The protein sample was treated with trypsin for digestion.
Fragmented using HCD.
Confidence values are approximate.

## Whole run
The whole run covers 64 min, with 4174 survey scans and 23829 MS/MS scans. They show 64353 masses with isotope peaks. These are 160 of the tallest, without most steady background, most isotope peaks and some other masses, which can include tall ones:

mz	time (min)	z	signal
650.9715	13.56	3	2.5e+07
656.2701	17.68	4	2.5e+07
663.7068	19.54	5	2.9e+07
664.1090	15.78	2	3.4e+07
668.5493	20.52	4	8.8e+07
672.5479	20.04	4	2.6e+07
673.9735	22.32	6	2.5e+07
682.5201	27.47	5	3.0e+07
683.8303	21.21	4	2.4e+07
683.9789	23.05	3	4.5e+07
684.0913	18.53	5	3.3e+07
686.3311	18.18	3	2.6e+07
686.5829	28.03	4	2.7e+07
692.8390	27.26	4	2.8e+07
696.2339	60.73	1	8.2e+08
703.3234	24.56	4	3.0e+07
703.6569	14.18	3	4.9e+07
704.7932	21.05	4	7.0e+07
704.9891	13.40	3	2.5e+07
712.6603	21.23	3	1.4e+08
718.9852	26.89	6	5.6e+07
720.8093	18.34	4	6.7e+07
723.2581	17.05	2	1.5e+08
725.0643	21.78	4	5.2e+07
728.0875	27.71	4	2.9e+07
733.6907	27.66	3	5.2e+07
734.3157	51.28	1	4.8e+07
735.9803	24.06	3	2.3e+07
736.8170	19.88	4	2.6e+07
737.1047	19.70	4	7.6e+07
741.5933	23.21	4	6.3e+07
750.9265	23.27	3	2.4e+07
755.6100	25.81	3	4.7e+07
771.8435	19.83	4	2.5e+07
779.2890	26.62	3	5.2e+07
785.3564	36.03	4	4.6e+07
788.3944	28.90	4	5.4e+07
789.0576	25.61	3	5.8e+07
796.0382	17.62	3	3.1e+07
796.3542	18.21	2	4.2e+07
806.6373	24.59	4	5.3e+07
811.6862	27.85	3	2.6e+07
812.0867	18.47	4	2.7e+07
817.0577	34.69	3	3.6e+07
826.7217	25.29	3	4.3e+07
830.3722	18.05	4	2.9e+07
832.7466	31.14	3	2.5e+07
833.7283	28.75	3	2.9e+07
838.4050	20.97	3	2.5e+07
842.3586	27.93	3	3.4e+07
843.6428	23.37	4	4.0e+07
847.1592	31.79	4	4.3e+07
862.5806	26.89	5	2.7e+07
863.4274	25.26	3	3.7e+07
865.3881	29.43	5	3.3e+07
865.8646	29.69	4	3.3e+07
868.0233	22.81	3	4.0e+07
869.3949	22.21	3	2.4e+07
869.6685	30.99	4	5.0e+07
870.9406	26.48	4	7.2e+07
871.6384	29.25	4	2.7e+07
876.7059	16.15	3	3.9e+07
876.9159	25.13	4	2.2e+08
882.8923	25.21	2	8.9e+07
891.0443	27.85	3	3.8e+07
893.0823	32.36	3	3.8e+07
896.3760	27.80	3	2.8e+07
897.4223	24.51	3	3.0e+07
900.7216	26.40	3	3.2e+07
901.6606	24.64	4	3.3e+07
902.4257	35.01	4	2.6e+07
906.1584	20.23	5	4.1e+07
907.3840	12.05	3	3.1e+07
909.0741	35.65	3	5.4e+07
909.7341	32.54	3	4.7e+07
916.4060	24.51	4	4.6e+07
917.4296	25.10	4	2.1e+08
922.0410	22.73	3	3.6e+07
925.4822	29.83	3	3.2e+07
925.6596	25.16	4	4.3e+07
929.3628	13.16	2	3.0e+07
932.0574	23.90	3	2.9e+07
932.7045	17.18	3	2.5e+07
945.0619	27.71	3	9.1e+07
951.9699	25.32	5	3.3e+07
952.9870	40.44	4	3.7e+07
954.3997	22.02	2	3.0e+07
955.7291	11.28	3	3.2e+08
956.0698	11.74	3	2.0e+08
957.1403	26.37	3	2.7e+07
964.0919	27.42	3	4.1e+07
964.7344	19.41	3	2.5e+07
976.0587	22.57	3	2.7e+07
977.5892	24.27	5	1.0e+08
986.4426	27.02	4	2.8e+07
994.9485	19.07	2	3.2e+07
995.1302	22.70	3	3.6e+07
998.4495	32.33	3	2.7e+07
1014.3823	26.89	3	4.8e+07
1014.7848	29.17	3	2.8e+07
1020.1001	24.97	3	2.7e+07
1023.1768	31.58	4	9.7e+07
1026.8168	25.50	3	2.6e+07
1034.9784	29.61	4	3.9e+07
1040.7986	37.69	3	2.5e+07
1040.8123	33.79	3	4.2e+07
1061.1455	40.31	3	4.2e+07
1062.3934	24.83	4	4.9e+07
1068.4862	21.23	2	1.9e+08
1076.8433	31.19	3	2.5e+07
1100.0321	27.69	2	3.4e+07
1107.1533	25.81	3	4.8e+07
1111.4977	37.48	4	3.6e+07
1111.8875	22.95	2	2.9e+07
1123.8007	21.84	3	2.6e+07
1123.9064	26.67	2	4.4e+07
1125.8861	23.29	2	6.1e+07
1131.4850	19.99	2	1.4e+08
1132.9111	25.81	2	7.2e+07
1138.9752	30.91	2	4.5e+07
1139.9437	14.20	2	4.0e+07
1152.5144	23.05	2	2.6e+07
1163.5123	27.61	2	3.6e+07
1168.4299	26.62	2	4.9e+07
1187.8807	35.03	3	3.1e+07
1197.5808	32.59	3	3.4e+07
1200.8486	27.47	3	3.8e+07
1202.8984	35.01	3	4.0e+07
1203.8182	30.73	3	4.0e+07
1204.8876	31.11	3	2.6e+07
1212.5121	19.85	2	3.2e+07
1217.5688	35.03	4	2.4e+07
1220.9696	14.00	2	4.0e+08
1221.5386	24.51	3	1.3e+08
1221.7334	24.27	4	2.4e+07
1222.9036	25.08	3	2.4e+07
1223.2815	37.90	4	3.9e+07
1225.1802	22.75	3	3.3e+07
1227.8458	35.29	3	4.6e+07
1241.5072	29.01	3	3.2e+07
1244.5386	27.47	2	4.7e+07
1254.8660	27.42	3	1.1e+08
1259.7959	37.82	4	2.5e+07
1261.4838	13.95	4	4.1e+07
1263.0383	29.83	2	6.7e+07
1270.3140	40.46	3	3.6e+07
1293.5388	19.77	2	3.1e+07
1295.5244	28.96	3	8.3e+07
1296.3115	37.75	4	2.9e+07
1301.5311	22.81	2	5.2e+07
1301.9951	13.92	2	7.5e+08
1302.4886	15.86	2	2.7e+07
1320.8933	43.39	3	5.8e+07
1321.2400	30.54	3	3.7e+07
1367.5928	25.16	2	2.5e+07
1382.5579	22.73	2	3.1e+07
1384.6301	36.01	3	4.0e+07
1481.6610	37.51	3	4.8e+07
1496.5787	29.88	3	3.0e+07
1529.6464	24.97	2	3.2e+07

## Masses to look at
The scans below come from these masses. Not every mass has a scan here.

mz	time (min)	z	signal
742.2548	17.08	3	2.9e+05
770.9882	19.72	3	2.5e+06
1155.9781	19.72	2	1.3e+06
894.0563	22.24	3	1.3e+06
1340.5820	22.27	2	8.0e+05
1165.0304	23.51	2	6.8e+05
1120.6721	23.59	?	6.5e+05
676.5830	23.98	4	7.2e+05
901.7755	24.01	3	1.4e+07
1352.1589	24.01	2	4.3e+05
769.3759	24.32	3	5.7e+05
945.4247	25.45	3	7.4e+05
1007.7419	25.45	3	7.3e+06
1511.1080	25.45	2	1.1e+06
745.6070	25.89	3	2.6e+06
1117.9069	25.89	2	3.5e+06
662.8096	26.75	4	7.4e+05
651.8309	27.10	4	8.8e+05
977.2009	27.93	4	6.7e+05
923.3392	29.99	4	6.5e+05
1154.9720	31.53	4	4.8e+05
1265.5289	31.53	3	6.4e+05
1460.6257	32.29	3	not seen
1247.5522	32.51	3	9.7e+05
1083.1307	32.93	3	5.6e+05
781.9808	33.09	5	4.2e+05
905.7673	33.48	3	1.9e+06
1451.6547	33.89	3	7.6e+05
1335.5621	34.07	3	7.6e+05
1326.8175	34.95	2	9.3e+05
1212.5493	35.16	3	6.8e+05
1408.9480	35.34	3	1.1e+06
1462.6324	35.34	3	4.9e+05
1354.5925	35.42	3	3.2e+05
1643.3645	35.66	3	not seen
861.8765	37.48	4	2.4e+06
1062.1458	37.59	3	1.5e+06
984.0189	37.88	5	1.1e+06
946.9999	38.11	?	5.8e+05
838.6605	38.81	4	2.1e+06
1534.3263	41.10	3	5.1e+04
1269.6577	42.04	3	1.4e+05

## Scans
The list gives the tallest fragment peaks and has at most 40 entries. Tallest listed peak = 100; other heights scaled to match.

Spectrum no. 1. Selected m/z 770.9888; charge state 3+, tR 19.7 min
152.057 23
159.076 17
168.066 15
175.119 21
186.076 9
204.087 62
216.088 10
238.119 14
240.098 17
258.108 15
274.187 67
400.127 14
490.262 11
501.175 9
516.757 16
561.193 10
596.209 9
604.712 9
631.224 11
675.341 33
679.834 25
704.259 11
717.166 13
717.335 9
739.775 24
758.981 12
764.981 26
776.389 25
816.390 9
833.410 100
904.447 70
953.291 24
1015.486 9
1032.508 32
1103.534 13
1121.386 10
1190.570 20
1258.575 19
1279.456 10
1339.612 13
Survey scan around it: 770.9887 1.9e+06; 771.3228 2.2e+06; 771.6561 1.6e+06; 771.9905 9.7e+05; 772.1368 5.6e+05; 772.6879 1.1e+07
Leading candidate: EQC(cam)TGGC(cam)C(cam)PASAQAGTGQTDVR
Est. probability: 99%
Fragment matches: 175.119 -> y(1); 274.187 -> y(2); 490.262 -> y(4); 675.341 -> y(6); 776.389 -> y(7); 833.410 -> y(8); 904.447 -> y(9); 1032.508 -> y(10); 516.757 -> y(10)(2+); 1103.534 -> y(11); 1190.570 -> y(12); 679.834 -> y(14)(2+); 258.108 -> b(2); 953.291 -> b(8); 1121.386 -> b(10); 1279.456 -> b(12); 816.390 -> y(8)-17; 1015.486 -> y(10)-17; 240.098 -> b(2)-18; 400.127 -> b(3)-18; 501.175 -> b(4)-18; 764.981 -> precursor-18(3+); 159.076 -> internal-TG

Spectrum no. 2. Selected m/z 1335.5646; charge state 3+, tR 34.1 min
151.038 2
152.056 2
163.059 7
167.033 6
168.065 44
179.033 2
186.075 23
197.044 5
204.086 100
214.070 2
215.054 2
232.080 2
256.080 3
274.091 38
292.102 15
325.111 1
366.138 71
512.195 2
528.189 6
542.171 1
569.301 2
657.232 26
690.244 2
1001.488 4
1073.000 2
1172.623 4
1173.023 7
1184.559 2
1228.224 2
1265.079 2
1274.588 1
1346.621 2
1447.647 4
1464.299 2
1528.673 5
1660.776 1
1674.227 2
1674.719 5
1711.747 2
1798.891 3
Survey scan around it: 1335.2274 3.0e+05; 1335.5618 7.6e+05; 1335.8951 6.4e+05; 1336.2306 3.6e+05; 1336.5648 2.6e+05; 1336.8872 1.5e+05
Leading candidate: no peptide assigned

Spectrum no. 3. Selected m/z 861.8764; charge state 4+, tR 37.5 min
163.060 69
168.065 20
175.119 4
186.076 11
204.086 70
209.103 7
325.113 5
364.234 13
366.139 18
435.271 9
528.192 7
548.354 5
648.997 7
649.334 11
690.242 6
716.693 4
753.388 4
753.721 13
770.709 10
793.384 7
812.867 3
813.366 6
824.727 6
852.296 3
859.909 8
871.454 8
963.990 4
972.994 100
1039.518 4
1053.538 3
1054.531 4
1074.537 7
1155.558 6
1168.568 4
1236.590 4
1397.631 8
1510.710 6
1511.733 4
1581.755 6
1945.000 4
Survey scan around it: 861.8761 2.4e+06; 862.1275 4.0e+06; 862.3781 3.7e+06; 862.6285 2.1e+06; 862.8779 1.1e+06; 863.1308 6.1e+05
Leading candidate: not identified

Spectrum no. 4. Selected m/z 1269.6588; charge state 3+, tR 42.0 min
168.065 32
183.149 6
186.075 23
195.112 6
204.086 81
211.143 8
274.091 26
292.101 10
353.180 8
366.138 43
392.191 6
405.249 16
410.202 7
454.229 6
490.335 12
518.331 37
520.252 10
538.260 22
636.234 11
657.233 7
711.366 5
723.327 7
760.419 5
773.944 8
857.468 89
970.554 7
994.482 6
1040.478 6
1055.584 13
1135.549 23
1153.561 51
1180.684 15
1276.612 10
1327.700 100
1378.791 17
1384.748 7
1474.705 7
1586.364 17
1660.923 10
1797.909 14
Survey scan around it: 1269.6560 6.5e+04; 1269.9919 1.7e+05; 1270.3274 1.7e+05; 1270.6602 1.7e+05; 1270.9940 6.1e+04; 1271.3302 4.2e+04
Leading candidate: AS(ph)PATQPPPLLPPSATGPDATVGGPAPTPLLPPSATASVK
Est. probability: 80%
Runners-up: ASPAT(ph)QPPPLLPPSATGPDATVGGPAPTPLLPPSATASVK [10%]
Fragment matches, assuming the first: 760.419 -> y(8); 857.468 -> y(9); 970.554 -> y(10); 1180.684 -> y(12); 1378.791 -> y(14); 773.944 -> y(16)(2+); 1660.923 -> y(18); 1327.700 -> y(29)(2+); 1586.364 -> y(34)(2+); 636.234 -> b(6); 1040.478 -> b(10); 1153.561 -> b(11); 410.202 -> b(5)-98; 538.260 -> b(6)-98; 1055.584 -> b(11)-98; 1135.549 -> b(11)-18; 183.149 -> internal-PL-28; 195.112 -> internal-PP; 211.143 -> internal-PL; 353.180 -> internal-PPSA; 405.249 -> internal-PPPL; 454.229 -> internal-PPSAT; 518.331 -> internal-PPPLL

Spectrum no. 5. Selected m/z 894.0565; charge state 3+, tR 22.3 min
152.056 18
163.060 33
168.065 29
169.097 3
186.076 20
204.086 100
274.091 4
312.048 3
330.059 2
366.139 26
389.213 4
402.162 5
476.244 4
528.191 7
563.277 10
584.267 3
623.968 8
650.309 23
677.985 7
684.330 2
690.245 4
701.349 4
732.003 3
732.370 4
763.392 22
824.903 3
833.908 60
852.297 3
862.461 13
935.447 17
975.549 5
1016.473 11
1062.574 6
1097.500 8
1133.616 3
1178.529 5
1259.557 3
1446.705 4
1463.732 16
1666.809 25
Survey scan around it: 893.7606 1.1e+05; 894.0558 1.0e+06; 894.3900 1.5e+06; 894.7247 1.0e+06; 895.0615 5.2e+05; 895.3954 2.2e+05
Leading candidate: SENASLVLSSSNQK, glycosylated (about 1216 Da of glycan, composition uncertain)
Est. probability: 90%
Fragment matches: 389.213 -> y(3); 476.244 -> y(4); 563.277 -> y(5); 650.309 -> y(6); 763.392 -> y(7); 862.461 -> y(8); 975.549 -> y(9); 1062.574 -> y(10); 1133.616 -> y(11); 402.162 -> b(4); 701.349 -> b(7); 584.267 -> b(6)-18; 168.065 -> ox HexNAc-2H2O; 186.076 -> ox HexNAc-H2O; 204.086 -> ox HexNAc; 366.139 -> ox HexHexNAc; 528.191 -> ox Hex2HexNAc; 623.968 -> Y2(3+); 677.985 -> Y3(3+); 732.003 -> Y4(3+); 732.370 -> Y0(2+); 833.908 -> Y1(2+); 935.447 -> Y2(2+); 1016.473 -> Y3(2+); 1097.500 -> Y4(2+); 1178.529 -> Y5(2+); 1463.732 -> Y0; 1666.809 -> Y1

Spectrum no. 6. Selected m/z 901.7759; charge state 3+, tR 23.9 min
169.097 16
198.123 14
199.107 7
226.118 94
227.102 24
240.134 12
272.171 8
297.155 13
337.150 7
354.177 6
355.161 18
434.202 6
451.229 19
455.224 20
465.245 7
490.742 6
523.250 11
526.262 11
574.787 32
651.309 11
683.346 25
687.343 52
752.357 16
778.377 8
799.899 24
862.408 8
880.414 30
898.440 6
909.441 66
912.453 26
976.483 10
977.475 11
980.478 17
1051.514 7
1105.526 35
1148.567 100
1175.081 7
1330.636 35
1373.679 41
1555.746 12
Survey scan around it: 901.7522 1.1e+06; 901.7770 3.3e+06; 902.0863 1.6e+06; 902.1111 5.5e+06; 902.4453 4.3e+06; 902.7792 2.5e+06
Leading candidate: GAPEPAQTQPQPQPQPAAPEGPEQPR
Est. probability: 99%
Fragment matches: 272.171 -> y(2); 683.346 -> y(6); 909.441 -> y(8); 455.224 -> y(8)(2+); 980.478 -> y(9); 490.742 -> y(9)(2+); 1051.514 -> y(10); 526.262 -> y(10)(2+); 1148.567 -> y(11); 574.787 -> y(11)(2+); 1373.679 -> y(13); 687.343 -> y(13)(2+); 799.899 -> y(15)(2+); 912.453 -> y(17)(2+); 976.483 -> y(18)(2+); 1175.081 -> y(22)(2+); 226.118 -> b(3); 355.161 -> b(4); 523.250 -> b(6); 651.309 -> b(7); 752.357 -> b(8); 880.414 -> b(9); 977.475 -> b(10); 1105.526 -> b(11); 1330.636 -> b(13); 1555.746 -> b(15); 337.150 -> b(4)-18; 434.202 -> b(5)-18; 862.408 -> b(9)-18; 198.123 -> a(3); 169.097 -> internal-AP; 199.107 -> internal-PE-28; 227.102 -> internal-PE; 240.134 -> internal-PAA; 297.155 -> internal-PAQ; 354.177 -> internal-QPQ; 451.229 -> internal-QPQP; 465.245 -> internal-PQPAA

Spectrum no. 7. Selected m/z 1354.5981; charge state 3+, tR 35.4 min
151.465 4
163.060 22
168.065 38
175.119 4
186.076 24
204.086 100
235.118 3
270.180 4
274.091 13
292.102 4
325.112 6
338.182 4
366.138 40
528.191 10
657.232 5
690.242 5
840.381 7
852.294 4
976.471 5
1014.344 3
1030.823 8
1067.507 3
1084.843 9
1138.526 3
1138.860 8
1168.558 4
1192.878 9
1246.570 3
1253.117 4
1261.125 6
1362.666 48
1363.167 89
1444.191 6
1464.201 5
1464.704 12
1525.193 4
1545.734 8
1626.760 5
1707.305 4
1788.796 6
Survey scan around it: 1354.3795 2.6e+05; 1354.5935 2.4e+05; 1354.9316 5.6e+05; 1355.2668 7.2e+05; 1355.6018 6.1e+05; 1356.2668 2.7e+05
Leading candidate: GLVMNYPHITNLTNLGQSTEYR plus an N-glycan near 1541 Da; its composition is open
Est. probability: 90%
Fragment matches: 175.119 -> y(1); 338.182 -> y(2); 840.381 -> y(7); 1067.507 -> y(9); 1168.558 -> y(10); 270.180 -> b(3); 168.065 -> ox HexNAc-2H2O; 186.076 -> ox HexNAc-H2O; 204.086 -> ox HexNAc; 366.138 -> ox HexHexNAc; 528.191 -> ox Hex2HexNAc; 976.471 -> Y2(3+); 1138.526 -> Y5(3+); 1261.125 -> Y0(2+); 1362.666 -> Y1(2+); 1464.201 -> Y2(2+); 235.118 -> internal-PH; 1138.860 -> Y5(3+)+i; 1363.167 -> Y1(2+)+i; 1464.704 -> Y2(2+)+i

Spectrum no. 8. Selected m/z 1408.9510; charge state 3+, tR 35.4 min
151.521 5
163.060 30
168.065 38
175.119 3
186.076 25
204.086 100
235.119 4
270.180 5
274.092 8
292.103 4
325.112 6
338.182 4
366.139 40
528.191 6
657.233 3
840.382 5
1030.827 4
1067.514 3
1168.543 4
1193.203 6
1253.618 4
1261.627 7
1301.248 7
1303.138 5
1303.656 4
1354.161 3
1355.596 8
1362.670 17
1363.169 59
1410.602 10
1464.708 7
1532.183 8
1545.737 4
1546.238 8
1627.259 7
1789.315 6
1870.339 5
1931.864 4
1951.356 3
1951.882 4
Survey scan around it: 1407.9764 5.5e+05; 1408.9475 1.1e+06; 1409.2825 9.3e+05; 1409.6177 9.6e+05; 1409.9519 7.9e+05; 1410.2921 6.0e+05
Leading candidate: unidentified

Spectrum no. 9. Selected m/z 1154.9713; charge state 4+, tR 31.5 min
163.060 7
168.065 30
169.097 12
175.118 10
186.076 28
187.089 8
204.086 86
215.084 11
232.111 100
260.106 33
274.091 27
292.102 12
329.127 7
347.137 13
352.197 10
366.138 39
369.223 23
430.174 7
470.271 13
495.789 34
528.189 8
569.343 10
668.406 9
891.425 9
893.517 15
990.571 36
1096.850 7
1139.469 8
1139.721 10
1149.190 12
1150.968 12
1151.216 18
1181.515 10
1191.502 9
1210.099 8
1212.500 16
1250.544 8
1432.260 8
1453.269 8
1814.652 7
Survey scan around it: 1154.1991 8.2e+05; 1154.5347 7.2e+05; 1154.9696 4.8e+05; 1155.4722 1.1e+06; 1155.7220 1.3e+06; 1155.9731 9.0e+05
Leading candidate: C(cam)VSTNM(ox)C(cam)IPASFHC(cam)DEESDC(cam)PDRSDEFGC(cam)M(ox)PPQVVTPPR
Est. probability: 90%
Fragment matches: 175.118 -> y(1); 369.223 -> y(3); 470.271 -> y(4); 569.343 -> y(5); 668.406 -> y(6); 893.517 -> y(8); 990.571 -> y(9); 495.789 -> y(9)(2+); 1212.500 -> y(31)(3+); 1453.269 -> y(37)(3+); 260.106 -> b(2); 347.137 -> b(3); 352.197 -> y(3)-17; 329.127 -> b(3)-18; 430.174 -> b(4)-18; 232.111 -> a(2); 169.097 -> internal-PA

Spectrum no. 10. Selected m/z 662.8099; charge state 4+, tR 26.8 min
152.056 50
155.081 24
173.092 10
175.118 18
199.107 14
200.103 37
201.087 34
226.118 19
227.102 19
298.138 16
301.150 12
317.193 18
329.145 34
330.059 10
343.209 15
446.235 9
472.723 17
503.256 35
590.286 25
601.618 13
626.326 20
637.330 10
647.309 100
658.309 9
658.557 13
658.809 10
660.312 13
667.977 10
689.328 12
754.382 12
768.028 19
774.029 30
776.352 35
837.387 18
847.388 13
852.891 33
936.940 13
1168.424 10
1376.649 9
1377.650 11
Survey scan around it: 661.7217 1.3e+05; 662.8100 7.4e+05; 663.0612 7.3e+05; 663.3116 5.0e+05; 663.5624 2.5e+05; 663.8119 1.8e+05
Leading candidate: GAAEPEAQLSNHLAEEGPAEGSGEAAR
Est. probability: 90%
Fragment matches: 175.118 -> y(1); 317.193 -> y(3); 446.235 -> y(4); 503.256 -> y(5); 590.286 -> y(6); 647.309 -> y(7); 776.352 -> y(8); 847.388 -> y(9); 472.723 -> y(10)(2+); 774.029 -> y(23)(3+); 200.103 -> b(3); 329.145 -> b(4); 852.891 -> b(17)(2+); 936.940 -> b(19)(2+); 301.150 -> a(4); 658.309 -> precursor-18(4+); 658.557 -> precursor-17(4+); 155.081 -> internal-GP; 173.092 -> internal-AE-28; 199.107 -> internal-EP-28; 201.087 -> internal-AE; 226.118 -> internal-GPA; 227.102 -> internal-EP; 298.138 -> internal-AEP; 658.809 -> precursor-17(4+)+i
Probably mixed in: NKEPPAPAQQLQPQPVAVQGPEPAR [z=4] - 343.209 -> y(3); 626.326 -> y(6); 637.330 -> b(6); 754.382 -> y(7)

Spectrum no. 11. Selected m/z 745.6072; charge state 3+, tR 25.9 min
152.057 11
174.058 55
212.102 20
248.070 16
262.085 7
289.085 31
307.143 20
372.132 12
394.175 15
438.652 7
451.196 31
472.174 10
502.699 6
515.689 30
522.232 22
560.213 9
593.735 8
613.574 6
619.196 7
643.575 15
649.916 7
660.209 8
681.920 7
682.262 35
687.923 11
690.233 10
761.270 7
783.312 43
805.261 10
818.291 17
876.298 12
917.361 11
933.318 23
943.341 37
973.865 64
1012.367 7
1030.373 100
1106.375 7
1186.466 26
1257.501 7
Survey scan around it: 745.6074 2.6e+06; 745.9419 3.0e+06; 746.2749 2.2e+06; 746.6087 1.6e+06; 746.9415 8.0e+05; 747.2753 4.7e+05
Leading candidate: (ac)-MDPNC(cam)SC(cam)AAGVSC(cam)TC(cam)AGSC(cam)K
Est. probability: 99%
Fragment matches: 307.143 -> y(2); 394.175 -> y(3); 451.196 -> y(4); 522.232 -> y(5); 682.262 -> y(6); 783.312 -> y(7); 943.341 -> y(8); 472.174 -> y(8)(2+); 1030.373 -> y(9); 515.689 -> y(9)(2+); 1186.466 -> y(11); 593.735 -> y(11)(2+); 1257.501 -> y(12); 973.865 -> y(18)(2+); 687.923 -> y(19)(3+); 174.058 -> b(1); 289.085 -> b(2); 660.209 -> b(5); 1106.375 -> b(10); 1012.367 -> y(9)-18; 212.102 -> internal-PN; 248.070 -> internal-C(cam)S; 262.085 -> internal-C(cam)T; 372.132 -> internal-PNC(cam); 619.196 -> internal-PNC(cam)SC(cam); 690.233 -> internal-PNC(cam)SC(cam)A

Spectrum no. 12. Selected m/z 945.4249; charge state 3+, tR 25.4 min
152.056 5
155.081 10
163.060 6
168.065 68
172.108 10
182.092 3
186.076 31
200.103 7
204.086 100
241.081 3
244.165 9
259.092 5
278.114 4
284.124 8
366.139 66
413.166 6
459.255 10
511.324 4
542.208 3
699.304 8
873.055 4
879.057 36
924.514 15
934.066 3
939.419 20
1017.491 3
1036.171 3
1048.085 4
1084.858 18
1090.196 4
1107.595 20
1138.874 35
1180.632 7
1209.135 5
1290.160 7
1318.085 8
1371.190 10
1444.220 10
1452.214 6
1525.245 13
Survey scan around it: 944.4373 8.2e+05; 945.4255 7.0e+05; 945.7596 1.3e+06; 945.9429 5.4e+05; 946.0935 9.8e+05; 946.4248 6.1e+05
Leading candidate: QAPGEEEEEEEEATNTHPPASLPSQK
Est. probability: 60%
Fragment matches: 459.255 -> y(4); 924.514 -> y(9); 1318.085 -> y(24)(2+); 879.057 -> y(24)(3+); 200.103 -> b(2); 182.092 -> b(2)-18; 172.108 -> a(2); 939.419 -> precursor-18(3+)

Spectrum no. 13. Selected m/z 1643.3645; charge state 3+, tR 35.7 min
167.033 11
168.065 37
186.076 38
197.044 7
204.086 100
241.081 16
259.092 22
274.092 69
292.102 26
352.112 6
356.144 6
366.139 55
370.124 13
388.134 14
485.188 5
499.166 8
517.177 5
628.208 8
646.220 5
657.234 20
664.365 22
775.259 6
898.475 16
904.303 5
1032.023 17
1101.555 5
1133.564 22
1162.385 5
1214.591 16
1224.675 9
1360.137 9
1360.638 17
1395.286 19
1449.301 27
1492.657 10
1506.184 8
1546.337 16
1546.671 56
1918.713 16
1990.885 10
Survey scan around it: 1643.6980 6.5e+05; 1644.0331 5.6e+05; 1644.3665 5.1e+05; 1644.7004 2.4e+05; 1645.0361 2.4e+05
Leading candidate: unidentified

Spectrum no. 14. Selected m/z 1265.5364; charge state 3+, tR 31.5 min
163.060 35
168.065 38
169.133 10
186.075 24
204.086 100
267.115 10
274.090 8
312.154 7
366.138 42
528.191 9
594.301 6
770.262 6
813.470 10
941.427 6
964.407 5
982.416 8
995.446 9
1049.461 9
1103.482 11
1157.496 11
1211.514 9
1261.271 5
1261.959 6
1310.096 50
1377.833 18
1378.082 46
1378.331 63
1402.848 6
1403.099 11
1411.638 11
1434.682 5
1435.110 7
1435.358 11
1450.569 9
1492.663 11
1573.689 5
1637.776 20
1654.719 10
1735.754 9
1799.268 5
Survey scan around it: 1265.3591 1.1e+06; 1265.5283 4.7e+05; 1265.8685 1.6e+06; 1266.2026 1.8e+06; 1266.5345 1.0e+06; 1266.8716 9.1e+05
Leading candidate: no confident match

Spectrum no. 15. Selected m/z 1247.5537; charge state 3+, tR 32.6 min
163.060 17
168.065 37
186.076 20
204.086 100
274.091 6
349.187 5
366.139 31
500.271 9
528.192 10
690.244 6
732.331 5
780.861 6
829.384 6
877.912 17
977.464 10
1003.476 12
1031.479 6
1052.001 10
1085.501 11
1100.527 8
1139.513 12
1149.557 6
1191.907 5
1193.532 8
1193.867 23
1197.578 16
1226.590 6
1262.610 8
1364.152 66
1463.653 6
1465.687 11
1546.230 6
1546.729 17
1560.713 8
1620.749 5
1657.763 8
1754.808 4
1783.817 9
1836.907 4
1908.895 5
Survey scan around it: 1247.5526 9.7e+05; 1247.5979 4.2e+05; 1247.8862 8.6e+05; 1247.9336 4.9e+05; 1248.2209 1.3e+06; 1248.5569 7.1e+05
Leading candidate: no reliable match

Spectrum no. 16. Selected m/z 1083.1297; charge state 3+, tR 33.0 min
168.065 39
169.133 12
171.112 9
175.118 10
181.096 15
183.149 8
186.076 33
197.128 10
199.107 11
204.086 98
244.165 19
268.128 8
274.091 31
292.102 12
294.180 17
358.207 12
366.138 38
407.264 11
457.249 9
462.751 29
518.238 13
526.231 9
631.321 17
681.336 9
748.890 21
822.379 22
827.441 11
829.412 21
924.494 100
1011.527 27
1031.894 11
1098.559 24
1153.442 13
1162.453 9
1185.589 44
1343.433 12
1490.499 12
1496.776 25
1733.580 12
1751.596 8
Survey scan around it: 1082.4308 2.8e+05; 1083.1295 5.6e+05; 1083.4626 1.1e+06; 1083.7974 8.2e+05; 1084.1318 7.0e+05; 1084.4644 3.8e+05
Leading candidate: RSSM(ox)SSC(cam)GSSGY(ph)FSSSPTLSSSPPVLC(cam)NPK
Est. probability: 20%
Runners-up: RSSM(ox)SSC(cam)GSS(ph)GYFSSSPTLSSSPPVLC(cam)NPK [15%]; RSSM(ox)SSC(cam)GS(ph)SGYFSSSPTLSSSPPVLC(cam)NPK [15%]; RSSM(ox)SS(ph)C(cam)GSSGYFSSSPTLSSSPPVLC(cam)NPK [10%]
Fragment matches, assuming the first: 244.165 -> y(2); 358.207 -> y(3); 518.238 -> y(4); 631.321 -> y(5); 827.441 -> y(7); 924.494 -> y(8); 462.751 -> y(8)(2+); 1011.527 -> y(9); 1098.559 -> y(10); 1185.589 -> y(11); 1496.776 -> y(14); 748.890 -> y(14)(2+); 1343.433 -> b(12); 1490.499 -> b(13); 1751.596 -> b(16); 1031.894 -> b(19)(2+); 1733.580 -> b(16)-18; 1153.442 -> b(22)-18(2+); 169.133 -> internal-PV-28; 171.112 -> internal-PT-28; 181.096 -> internal-PT-18; 197.128 -> internal-PV; 199.107 -> internal-PT; 294.180 -> internal-PPV; 407.264 -> internal-PPVL; 681.336 -> internal-PPVLC(cam)N

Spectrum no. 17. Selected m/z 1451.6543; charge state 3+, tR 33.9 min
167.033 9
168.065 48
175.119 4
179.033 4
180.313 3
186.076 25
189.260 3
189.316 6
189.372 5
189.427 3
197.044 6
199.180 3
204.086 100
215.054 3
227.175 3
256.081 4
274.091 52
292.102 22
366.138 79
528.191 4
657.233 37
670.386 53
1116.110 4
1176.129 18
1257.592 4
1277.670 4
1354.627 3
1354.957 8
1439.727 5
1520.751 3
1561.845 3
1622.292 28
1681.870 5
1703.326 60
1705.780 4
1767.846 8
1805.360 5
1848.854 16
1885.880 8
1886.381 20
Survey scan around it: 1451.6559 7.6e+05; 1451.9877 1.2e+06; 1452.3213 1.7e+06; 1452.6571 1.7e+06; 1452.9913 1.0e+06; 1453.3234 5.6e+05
Leading candidate: not identified

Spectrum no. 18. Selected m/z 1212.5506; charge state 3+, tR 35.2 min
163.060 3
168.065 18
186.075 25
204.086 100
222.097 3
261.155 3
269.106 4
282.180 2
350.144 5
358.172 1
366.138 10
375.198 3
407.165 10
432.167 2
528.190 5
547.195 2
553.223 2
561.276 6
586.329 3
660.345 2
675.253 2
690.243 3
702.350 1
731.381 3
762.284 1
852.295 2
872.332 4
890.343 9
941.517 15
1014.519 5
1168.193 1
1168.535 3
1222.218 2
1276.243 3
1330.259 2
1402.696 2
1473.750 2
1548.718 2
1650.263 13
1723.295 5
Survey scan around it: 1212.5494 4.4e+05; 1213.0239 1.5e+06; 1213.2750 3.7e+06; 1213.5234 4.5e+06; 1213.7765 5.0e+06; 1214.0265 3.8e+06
Leading candidate: SGEELDGFEGEASSTSM(ox)ISGASSPYQPTTEPVSQR selected as M+1
Est. probability: 60%
Fragment matches: 586.329 -> y(5); 1014.519 -> y(9); 1402.696 -> y(12)

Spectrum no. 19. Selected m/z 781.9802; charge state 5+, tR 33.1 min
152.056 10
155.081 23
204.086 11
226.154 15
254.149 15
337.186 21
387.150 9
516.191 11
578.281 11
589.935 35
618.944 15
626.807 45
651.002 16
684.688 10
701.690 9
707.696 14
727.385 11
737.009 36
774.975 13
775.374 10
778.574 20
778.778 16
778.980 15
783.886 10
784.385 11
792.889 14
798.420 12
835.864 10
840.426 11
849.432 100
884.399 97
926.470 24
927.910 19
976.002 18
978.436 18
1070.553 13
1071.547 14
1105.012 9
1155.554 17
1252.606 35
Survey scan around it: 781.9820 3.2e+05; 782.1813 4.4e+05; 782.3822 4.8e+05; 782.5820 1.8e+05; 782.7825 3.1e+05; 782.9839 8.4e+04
Leading candidate: NS(ph)PVTKTPPRDLPTIPGVTSPSSDEPPMEASQSHLR
Est. probability: 65%
Runners-up: NSPVTKT(ph)PPRDLPTIPGVTSPSSDEPPMEASQSHLR [15%]
Fragment matches, assuming the first: 727.385 -> y(6); 798.420 -> y(7); 1155.554 -> y(10); 578.281 -> y(10)(2+); 1252.606 -> y(11); 626.807 -> y(11)(2+); 884.399 -> y(16)(2+); 589.935 -> y(16)(3+); 927.910 -> y(17)(2+); 618.944 -> y(17)(3+); 978.436 -> y(18)(2+); 1105.012 -> y(21)(2+); 737.009 -> y(21)(3+); 792.889 -> b(14)(2+); 849.432 -> b(15)(2+); 926.470 -> b(17)(2+); 976.002 -> b(18)(2+); 651.002 -> b(18)(3+); 684.688 -> b(19)(3+); 783.886 -> b(14)-18(2+); 840.426 -> b(15)-18(2+); 778.574 -> precursor-17(5+); 155.081 -> internal-PG; 254.149 -> internal-PGV; 387.150 -> internal-PSSD; 516.191 -> internal-PSSDE; 778.778 -> precursor-17(5+)+i; 778.980 -> precursor-17(5+)+2i; 784.385 -> b(14)-18(2+)+i

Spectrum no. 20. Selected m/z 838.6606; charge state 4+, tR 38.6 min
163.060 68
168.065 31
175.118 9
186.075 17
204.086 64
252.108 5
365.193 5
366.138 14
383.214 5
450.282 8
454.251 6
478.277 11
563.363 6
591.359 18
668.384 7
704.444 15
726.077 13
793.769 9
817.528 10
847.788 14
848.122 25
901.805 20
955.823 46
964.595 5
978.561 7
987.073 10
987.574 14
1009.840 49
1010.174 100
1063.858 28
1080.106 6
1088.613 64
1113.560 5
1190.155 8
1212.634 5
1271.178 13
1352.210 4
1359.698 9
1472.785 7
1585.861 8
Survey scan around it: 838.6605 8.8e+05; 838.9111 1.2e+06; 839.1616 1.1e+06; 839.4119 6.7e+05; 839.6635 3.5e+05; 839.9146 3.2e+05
Leading candidate: ILNHLLLFVN(HexNAc2Hex6)QTLAAHR
Est. probability: 90%
Fragment matches: 175.118 -> y(1); 383.214 -> y(3); 454.251 -> y(4); 668.384 -> y(6); 478.277 -> b(4); 591.359 -> b(5); 704.444 -> b(6); 817.528 -> b(7); 964.595 -> b(8); 450.282 -> a(4); 563.363 -> a(5); 168.065 -> ox HexNAc-2H2O; 186.075 -> ox HexNAc-H2O; 204.086 -> ox HexNAc; 366.138 -> ox HexHexNAc; 726.077 -> Y1(3+); 793.769 -> Y2(3+); 847.788 -> Y3(3+); 901.805 -> Y4(3+); 955.823 -> Y5(3+); 987.073 -> Y0(2+); 1088.613 -> Y1(2+); 1190.155 -> Y2(2+); 1271.178 -> Y3(2+); 1352.210 -> Y4(2+); 252.108 -> internal-NH; 365.193 -> internal-LNH; 848.122 -> Y3(3+)+i; 987.574 -> Y0(2+)+i

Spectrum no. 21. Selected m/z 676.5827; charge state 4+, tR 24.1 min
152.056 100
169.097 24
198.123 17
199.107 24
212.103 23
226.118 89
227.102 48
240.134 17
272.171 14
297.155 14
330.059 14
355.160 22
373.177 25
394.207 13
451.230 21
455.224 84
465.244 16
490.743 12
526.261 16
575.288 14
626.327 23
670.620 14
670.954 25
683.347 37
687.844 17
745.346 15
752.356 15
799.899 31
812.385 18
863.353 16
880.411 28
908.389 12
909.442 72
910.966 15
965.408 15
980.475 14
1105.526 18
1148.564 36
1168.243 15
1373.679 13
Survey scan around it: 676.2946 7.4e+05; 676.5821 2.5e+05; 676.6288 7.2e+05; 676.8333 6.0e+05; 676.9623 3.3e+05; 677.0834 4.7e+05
The same neutral mass as scan 6, in a different charge state and at about the same time. Recurring here: scan 6's y(8), y(8)(2+), y(9), y(9)(2+), y(10)(2+), y(11), y(13) and y(15)(2+).
Leading candidate: GAPEPAQTQPQPQPQPAAPEGPEQPR
Est. probability: 99%
Fragment matches: 272.171 -> y(2); 626.327 -> y(5); 683.347 -> y(6); 812.385 -> y(7); 909.442 -> y(8); 455.224 -> y(8)(2+); 980.475 -> y(9); 490.743 -> y(9)(2+); 526.261 -> y(10)(2+); 1148.564 -> y(11); 1373.679 -> y(13); 799.899 -> y(15)(2+); 226.118 -> b(3); 355.160 -> b(4); 752.356 -> b(8); 880.411 -> b(9); 1105.526 -> b(11); 198.123 -> a(3); 169.097 -> internal-AP; 199.107 -> internal-PE-28; 227.102 -> internal-PE; 240.134 -> internal-PAA; 297.155 -> internal-PAQ; 394.207 -> internal-PQPA; 451.230 -> internal-QPQP; 465.244 -> internal-PQPAA

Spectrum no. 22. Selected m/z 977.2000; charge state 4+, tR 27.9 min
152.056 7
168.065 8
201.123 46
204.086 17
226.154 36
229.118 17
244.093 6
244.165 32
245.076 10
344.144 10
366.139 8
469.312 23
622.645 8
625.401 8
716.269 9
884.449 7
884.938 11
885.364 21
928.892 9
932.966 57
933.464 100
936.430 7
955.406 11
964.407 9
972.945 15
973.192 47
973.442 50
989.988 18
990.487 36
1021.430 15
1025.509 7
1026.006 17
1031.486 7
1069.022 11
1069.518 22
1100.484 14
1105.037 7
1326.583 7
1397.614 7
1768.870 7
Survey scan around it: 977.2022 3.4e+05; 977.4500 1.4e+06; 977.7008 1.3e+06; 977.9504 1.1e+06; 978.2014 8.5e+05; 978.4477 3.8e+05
Leading candidate: DLDENEVERPEEENASANPPSGIEDETAENGVPKPK
Est. probability: 90%
Fragment matches: 244.165 -> y(2); 469.312 -> y(4); 625.401 -> y(6); 884.449 -> y(17)(2+); 932.966 -> y(18)(2+); 989.988 -> y(19)(2+); 1025.509 -> y(20)(2+); 1069.022 -> y(21)(2+); 229.118 -> b(2); 344.144 -> b(3); 716.269 -> b(6); 1100.484 -> b(9); 1326.583 -> b(11); 885.364 -> b(15)(2+); 928.892 -> b(16)(2+); 964.407 -> b(17)(2+); 1021.430 -> b(18)(2+); 226.154 -> y(2)-18; 955.406 -> b(17)-18(2+); 201.123 -> a(2); 972.945 -> precursor-17(4+); 244.093 -> internal-EN; 245.076 -> internal-DE; 933.464 -> y(18)(2+)+i; 973.192 -> precursor-17(4+)+i; 973.442 -> precursor-17(4+)+2i; 990.487 -> y(19)(2+)+i; 1026.006 -> y(20)(2+)+i; 1069.518 -> y(21)(2+)+i

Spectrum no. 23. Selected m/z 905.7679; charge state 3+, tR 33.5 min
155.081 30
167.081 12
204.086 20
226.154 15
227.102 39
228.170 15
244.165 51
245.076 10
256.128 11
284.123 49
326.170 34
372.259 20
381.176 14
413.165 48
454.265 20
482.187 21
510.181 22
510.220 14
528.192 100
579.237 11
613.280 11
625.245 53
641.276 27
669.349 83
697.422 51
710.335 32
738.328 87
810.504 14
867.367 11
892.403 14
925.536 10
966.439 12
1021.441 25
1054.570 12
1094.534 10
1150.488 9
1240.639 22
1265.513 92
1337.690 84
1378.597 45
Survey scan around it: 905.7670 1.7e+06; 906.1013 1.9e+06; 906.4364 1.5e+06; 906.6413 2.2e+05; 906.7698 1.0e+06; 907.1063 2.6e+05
Leading candidate: PPGEEDLPGEEDLPGEEDLPEVKPK
Est. probability: 99%
Fragment matches: 244.165 -> y(2); 372.259 -> y(3); 697.422 -> y(6); 810.504 -> y(7); 925.536 -> y(8); 1054.570 -> y(9); 1240.639 -> y(11); 1337.690 -> y(12); 669.349 -> y(12)(2+); 381.176 -> b(4); 510.220 -> b(5); 625.245 -> b(6); 738.328 -> b(7); 892.403 -> b(9); 1021.441 -> b(10); 1150.488 -> b(11); 1265.513 -> b(12); 1378.597 -> b(13); 226.154 -> y(2)-18; 454.265 -> y(8)-18(2+); 1094.534 -> y(20)-18(2+); 710.335 -> a(7); 155.081 -> internal-PG; 227.102 -> internal-PE; 228.170 -> internal-VK; 245.076 -> internal-ED; 284.123 -> internal-PGE; 326.170 -> internal-DLP; 413.165 -> internal-PGEE; 528.192 -> internal-PGEED; 641.276 -> internal-PGEEDL

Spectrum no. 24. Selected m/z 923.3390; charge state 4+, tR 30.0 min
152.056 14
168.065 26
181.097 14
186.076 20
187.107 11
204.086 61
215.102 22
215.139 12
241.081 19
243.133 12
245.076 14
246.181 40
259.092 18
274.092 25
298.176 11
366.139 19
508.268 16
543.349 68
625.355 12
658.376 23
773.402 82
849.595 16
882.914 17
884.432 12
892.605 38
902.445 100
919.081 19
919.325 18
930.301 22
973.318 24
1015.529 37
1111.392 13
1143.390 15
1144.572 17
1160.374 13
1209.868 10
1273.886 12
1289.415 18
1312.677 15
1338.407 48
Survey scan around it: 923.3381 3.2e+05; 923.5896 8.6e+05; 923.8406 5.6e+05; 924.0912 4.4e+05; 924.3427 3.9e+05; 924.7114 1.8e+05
Leading candidate: VDEEDSDEES(ph)HHDEMS(ph)EQEEELEDDPTVVK
Est. probability: 35%
Runners-up: VDEEDS(ph)DEESHHDEMS(ph)EQEEELEDDPTVVK [25%]; VDEEDS(ph)DEES(ph)HHDEMSEQEEELEDDPTVVK [20%]
Fragment matches, assuming the first: 246.181 -> y(2); 543.349 -> y(5); 658.376 -> y(6); 773.402 -> y(7); 902.445 -> y(8); 1015.529 -> y(9); 508.268 -> y(9)(2+); 1144.572 -> y(10); 215.102 -> b(2); 1273.886 -> b(20)(2+); 849.595 -> b(20)(3+); 1338.407 -> b(21)(2+); 892.605 -> b(21)(3+); 930.301 -> b(22)(3+); 973.318 -> b(23)(3+); 215.139 -> y(4)-17(2+); 884.432 -> y(8)-18; 1160.374 -> b(19)-98(2+); 1289.415 -> b(21)-98(2+); 187.107 -> a(2); 919.081 -> precursor-17(4+); 241.081 -> internal-EE-18; 243.133 -> internal-EL; 245.076 -> internal-DE; 259.092 -> internal-EE; 298.176 -> internal-PTV; 919.325 -> precursor-17(4+)+i

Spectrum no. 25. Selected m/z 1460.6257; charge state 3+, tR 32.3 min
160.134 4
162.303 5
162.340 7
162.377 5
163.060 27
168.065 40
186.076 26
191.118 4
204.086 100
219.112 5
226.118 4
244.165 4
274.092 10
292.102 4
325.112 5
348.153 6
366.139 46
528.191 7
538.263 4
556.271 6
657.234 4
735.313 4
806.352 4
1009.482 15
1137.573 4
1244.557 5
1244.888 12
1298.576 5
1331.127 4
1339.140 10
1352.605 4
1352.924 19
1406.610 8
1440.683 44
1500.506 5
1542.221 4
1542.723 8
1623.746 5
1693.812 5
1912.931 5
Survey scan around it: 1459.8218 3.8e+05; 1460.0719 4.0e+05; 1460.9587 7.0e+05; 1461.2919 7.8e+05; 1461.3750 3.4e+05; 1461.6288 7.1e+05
Leading candidate: FAEINGSALC(cam)SYNLKPSEYTTSPK carrying about 1703 Da of N-glycan of unsettled composition
Est. probability: 90%
Fragment matches: 244.165 -> y(2); 1009.482 -> y(9); 1137.573 -> y(10); 219.112 -> b(2); 348.153 -> b(3); 191.118 -> a(2); 168.065 -> ox HexNAc-2H2O; 186.076 -> ox HexNAc-H2O; 204.086 -> ox HexNAc; 366.139 -> ox HexHexNAc; 528.191 -> ox Hex2HexNAc; 1339.140 -> Y0(2+); 1440.683 -> Y1(2+); 1542.221 -> Y2(2+); 1542.723 -> Y2(2+)+i

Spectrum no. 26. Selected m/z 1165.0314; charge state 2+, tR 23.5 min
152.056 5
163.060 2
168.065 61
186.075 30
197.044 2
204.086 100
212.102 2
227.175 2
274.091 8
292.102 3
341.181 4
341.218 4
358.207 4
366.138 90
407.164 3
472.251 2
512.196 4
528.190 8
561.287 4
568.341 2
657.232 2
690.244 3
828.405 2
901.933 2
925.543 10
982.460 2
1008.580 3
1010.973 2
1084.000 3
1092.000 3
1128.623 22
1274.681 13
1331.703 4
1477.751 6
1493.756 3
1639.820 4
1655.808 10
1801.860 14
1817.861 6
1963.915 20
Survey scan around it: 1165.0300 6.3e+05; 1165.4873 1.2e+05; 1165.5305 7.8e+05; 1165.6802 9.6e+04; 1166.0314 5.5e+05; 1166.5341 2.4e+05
Leading candidate: LLNINPNK carrying about 1404 Da of N-glycan of unsettled composition
Est. probability: 90%
Fragment matches: 358.207 -> y(3); 472.251 -> y(4); 227.175 -> b(2); 341.218 -> b(3); 568.341 -> b(5); 341.181 -> y(3)-17; 168.065 -> ox HexNAc-2H2O; 186.075 -> ox HexNAc-H2O; 204.086 -> ox HexNAc; 366.138 -> ox HexHexNAc; 512.196 -> ox HexHexNAcFuc; 528.190 -> ox Hex2HexNAc; 828.405 -> Y4(2+); 925.543 -> Y0; 1128.623 -> Y1; 1274.681 -> Y1+Fuc; 1331.703 -> Y2; 1477.751 -> Y2+Fuc; 1493.756 -> Y3; 1655.808 -> Y4; 1817.861 -> Y5; 212.102 -> internal-NP

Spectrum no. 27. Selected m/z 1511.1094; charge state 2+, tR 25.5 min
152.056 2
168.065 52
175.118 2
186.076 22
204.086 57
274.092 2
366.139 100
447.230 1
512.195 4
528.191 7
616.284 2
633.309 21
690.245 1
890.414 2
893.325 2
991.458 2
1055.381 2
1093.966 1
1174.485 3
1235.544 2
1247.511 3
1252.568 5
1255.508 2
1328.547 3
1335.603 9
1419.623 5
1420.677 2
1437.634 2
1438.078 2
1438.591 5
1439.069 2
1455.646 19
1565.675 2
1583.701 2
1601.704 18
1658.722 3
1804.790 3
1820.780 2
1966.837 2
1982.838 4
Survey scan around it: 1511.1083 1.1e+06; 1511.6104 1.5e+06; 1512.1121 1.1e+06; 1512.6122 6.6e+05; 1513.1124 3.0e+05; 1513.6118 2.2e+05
Leading candidate: N(HexNAc4Hex5Fuc1)FTAADWGQSR
Est. probability: 90%
Fragment matches: 175.118 -> y(1); 447.230 -> y(4); 633.309 -> y(5); 890.414 -> y(8); 991.458 -> y(9); 616.284 -> y(5)-17; 168.065 -> ox HexNAc-2H2O; 186.076 -> ox HexNAc-H2O; 204.086 -> ox HexNAc; 366.139 -> ox HexHexNAc; 512.195 -> ox HexHexNAcFuc; 528.191 -> ox Hex2HexNAc; 1252.568 -> Y0; 1455.646 -> Y1; 1601.704 -> Y1+Fuc; 1658.722 -> Y2; 1804.790 -> Y2+Fuc; 1820.780 -> Y3; 1982.838 -> Y4

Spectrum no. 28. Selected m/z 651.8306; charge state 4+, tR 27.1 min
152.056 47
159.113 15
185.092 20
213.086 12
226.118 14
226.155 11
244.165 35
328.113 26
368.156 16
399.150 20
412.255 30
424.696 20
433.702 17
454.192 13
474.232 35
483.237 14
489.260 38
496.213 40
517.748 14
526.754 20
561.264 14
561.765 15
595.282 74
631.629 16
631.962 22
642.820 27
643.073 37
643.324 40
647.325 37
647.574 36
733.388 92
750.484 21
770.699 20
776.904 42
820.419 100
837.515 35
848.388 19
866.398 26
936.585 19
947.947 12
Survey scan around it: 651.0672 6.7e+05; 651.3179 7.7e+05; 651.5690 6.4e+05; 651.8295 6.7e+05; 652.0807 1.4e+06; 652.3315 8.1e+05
Leading candidate: TEHQVPSSVSSPDDAMVSPLKPAPK
Est. probability: 99%
Fragment matches: 244.165 -> y(2); 412.255 -> y(4); 750.484 -> y(7); 837.515 -> y(8); 936.585 -> y(9); 733.388 -> y(14)(2+); 489.260 -> y(14)(3+); 776.904 -> y(15)(2+); 820.419 -> y(16)(2+); 368.156 -> b(3); 496.213 -> b(4); 595.282 -> b(5); 866.398 -> b(8); 433.702 -> b(8)(2+); 483.237 -> b(9)(2+); 526.754 -> b(10)(2+); 226.155 -> y(2)-18; 213.086 -> b(2)-18; 848.388 -> b(8)-18; 424.696 -> b(8)-18(2+); 474.232 -> b(9)-18(2+); 517.748 -> b(10)-18(2+); 561.264 -> b(11)-18(2+); 647.325 -> precursor-18(4+); 647.574 -> precursor-17(4+); 185.092 -> internal-PS; 328.113 -> internal-PDD; 399.150 -> internal-PDDA; 561.765 -> b(11)-18(2+)+i

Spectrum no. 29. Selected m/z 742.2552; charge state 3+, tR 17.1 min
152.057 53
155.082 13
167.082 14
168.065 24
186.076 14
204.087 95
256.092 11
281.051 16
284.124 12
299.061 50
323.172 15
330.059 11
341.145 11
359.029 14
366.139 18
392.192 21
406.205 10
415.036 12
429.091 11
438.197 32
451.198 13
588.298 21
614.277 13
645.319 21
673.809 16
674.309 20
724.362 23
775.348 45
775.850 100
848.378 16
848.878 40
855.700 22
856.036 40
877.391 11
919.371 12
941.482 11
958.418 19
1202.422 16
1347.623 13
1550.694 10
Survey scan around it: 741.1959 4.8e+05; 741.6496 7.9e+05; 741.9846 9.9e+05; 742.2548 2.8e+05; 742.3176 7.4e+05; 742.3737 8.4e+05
Leading candidate: M(ox)DPNC(cam)SC(cam)AAGDSC(cam)TC(cam)AGSC(cam)K
Est. probability: 60%
Fragment matches: 451.198 -> y(4); 1202.422 -> y(11)

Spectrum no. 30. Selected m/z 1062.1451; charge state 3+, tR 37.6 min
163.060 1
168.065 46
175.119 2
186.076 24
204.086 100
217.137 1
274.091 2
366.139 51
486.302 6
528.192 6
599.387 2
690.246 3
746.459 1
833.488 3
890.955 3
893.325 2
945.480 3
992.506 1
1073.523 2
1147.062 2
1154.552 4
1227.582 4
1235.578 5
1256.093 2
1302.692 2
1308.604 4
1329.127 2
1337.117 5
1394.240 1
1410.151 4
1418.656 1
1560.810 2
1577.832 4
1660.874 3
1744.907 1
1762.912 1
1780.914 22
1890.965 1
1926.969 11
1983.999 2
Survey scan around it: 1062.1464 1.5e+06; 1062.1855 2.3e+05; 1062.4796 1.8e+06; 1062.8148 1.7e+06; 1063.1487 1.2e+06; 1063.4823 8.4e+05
Leading candidate: MIEN(HexNAc4Hex4Fuc1)GSLSFLPTLR
Est. probability: 90%
Fragment matches: 175.119 -> y(1); 486.302 -> y(4); 599.387 -> y(5); 746.459 -> y(6); 833.488 -> y(7); 217.137 -> a(2); 168.065 -> ox HexNAc-2H2O; 186.076 -> ox HexNAc-H2O; 204.086 -> ox HexNAc; 366.139 -> ox HexHexNAc; 528.192 -> ox Hex2HexNAc; 890.955 -> Y1(2+); 992.506 -> Y2(2+); 1073.523 -> Y3(2+); 1154.552 -> Y4(2+); 1235.578 -> Y5(2+); 1577.832 -> Y0; 1780.914 -> Y1; 1926.969 -> Y1+Fuc; 1983.999 -> Y2

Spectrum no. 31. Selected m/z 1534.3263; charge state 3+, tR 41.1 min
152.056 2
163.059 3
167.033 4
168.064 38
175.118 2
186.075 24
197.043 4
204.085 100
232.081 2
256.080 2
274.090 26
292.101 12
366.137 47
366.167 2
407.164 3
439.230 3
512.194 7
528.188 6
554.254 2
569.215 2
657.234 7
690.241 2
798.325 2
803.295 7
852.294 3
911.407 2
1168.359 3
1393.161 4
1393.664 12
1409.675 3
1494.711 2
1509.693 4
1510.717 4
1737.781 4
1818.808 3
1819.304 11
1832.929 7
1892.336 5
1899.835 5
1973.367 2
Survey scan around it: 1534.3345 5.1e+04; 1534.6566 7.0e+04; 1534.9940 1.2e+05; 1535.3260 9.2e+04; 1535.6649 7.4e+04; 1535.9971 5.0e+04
Leading candidate: FN(HexNAc3Hex6Fuc1NeuAc1)QTMQPLLTAQNALLEDDTYR
Est. probability: 90%
Fragment matches: 175.118 -> y(1); 439.230 -> y(3); 554.254 -> y(4); 798.325 -> y(6); 911.407 -> y(7); 1832.929 -> y(16); 168.064 -> ox HexNAc-2H2O; 186.075 -> ox HexNAc-H2O; 204.085 -> ox HexNAc; 274.090 -> ox NeuAc-H2O; 292.101 -> ox NeuAc; 366.137 -> ox HexHexNAc; 512.194 -> ox HexHexNAcFuc; 528.188 -> ox Hex2HexNAc; 657.234 -> ox HexHexNAcNeuAc; 1393.161 -> Y1(2+); 1494.711 -> Y2(2+); 1737.781 -> Y5(2+); 1393.664 -> Y1(2+)+i

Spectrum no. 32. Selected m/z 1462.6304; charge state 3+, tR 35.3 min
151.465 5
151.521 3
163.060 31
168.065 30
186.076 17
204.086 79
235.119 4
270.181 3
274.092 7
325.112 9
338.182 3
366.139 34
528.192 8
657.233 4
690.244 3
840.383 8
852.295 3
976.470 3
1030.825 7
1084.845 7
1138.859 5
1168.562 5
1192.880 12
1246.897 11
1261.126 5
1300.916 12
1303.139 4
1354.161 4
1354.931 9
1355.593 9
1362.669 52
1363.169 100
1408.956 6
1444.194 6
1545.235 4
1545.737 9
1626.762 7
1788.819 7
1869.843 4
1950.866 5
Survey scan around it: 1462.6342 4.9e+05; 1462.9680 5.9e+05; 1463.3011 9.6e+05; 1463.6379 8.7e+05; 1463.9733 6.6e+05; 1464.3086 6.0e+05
Leading candidate: no peptide assigned

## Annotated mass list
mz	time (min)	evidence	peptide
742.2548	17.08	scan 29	M(ox)DPNC(cam)SC(cam)AAGDSC(cam)TC(cam)AGSC(cam)K (uncertain)
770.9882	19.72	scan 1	EQC(cam)TGGC(cam)C(cam)PASAQAGTGQTDVR
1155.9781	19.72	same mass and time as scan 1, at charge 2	EQC(cam)TGGC(cam)C(cam)PASAQAGTGQTDVR
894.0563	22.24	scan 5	SENASLVLSSSNQK plus an N-glycan near 1216 Da; its composition is open
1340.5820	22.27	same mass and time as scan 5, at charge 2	SENASLVLSSSNQK with an N-glycan of about 1216 Da, composition not settled
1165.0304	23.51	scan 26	LLNINPNK, glycosylated (about 1404 Da of glycan, composition uncertain)
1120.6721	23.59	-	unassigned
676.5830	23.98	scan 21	GAPEPAQTQPQPQPQPAAPEGPEQPR
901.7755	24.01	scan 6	GAPEPAQTQPQPQPQPAAPEGPEQPR
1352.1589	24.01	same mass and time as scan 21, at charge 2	GAPEPAQTQPQPQPQPAAPEGPEQPR
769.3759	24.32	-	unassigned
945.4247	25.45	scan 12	QAPGEEEEEEEEATNTHPPASLPSQK (uncertain)
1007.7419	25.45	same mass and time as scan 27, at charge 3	N(HexNAc4Hex5Fuc1)FTAADWGQSR
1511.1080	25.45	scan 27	N(HexNAc4Hex5Fuc1)FTAADWGQSR
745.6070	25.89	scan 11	(ac)-MDPNC(cam)SC(cam)AAGVSC(cam)TC(cam)AGSC(cam)K
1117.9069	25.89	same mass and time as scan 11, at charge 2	(ac)-MDPNC(cam)SC(cam)AAGVSC(cam)TC(cam)AGSC(cam)K
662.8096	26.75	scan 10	GAAEPEAQLSNHLAEEGPAEGSGEAAR
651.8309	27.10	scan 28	TEHQVPSSVSSPDDAMVSPLKPAPK
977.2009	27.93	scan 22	DLDENEVERPEEENASANPPSGIEDETAENGVPKPK
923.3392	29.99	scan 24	VDEEDSDEES(ph)HHDEMS(ph)EQEEELEDDPTVVK (only a guess)
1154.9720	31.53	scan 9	C(cam)VSTNM(ox)C(cam)IPASFHC(cam)DEESDC(cam)PDRSDEFGC(cam)M(ox)PPQVVTPPR
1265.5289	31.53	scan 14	unassigned
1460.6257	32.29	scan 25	FAEINGSALC(cam)SYNLKPSEYTTSPK plus an N-glycan near 1703 Da; its composition is open
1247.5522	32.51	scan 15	unassigned
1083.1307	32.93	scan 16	RSSM(ox)SSC(cam)GSSGY(ph)FSSSPTLSSSPPVLC(cam)NPK (only a guess)
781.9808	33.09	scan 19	NS(ph)PVTKTPPRDLPTIPGVTSPSSDEPPMEASQSHLR (uncertain)
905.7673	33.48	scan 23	PPGEEDLPGEEDLPGEEDLPEVKPK
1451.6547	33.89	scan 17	unassigned
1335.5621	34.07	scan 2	unassigned
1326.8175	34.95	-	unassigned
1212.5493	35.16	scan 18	SGEELDGFEGEASSTSM(ox)ISGASSPYQPTTEPVSQR selected as M+1 (uncertain)
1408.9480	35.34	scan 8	unassigned
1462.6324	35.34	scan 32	unassigned
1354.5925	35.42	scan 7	GLVMNYPHITNLTNLGQSTEYR, glycosylated (about 1541 Da of glycan, composition uncertain)
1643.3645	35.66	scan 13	unassigned
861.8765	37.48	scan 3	unassigned
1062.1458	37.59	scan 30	MIEN(HexNAc4Hex4Fuc1)GSLSFLPTLR
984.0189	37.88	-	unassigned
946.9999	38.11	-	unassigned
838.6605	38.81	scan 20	ILNHLLLFVN(HexNAc2Hex6)QTLAAHR
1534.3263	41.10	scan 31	FN(HexNAc3Hex6Fuc1NeuAc1)QTMQPLLTAQNALLEDDTYR
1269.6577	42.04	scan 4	AS(ph)PATQPPPLLPPSATGPDATVGGPAPTPLLPPSATASVK (site uncertain)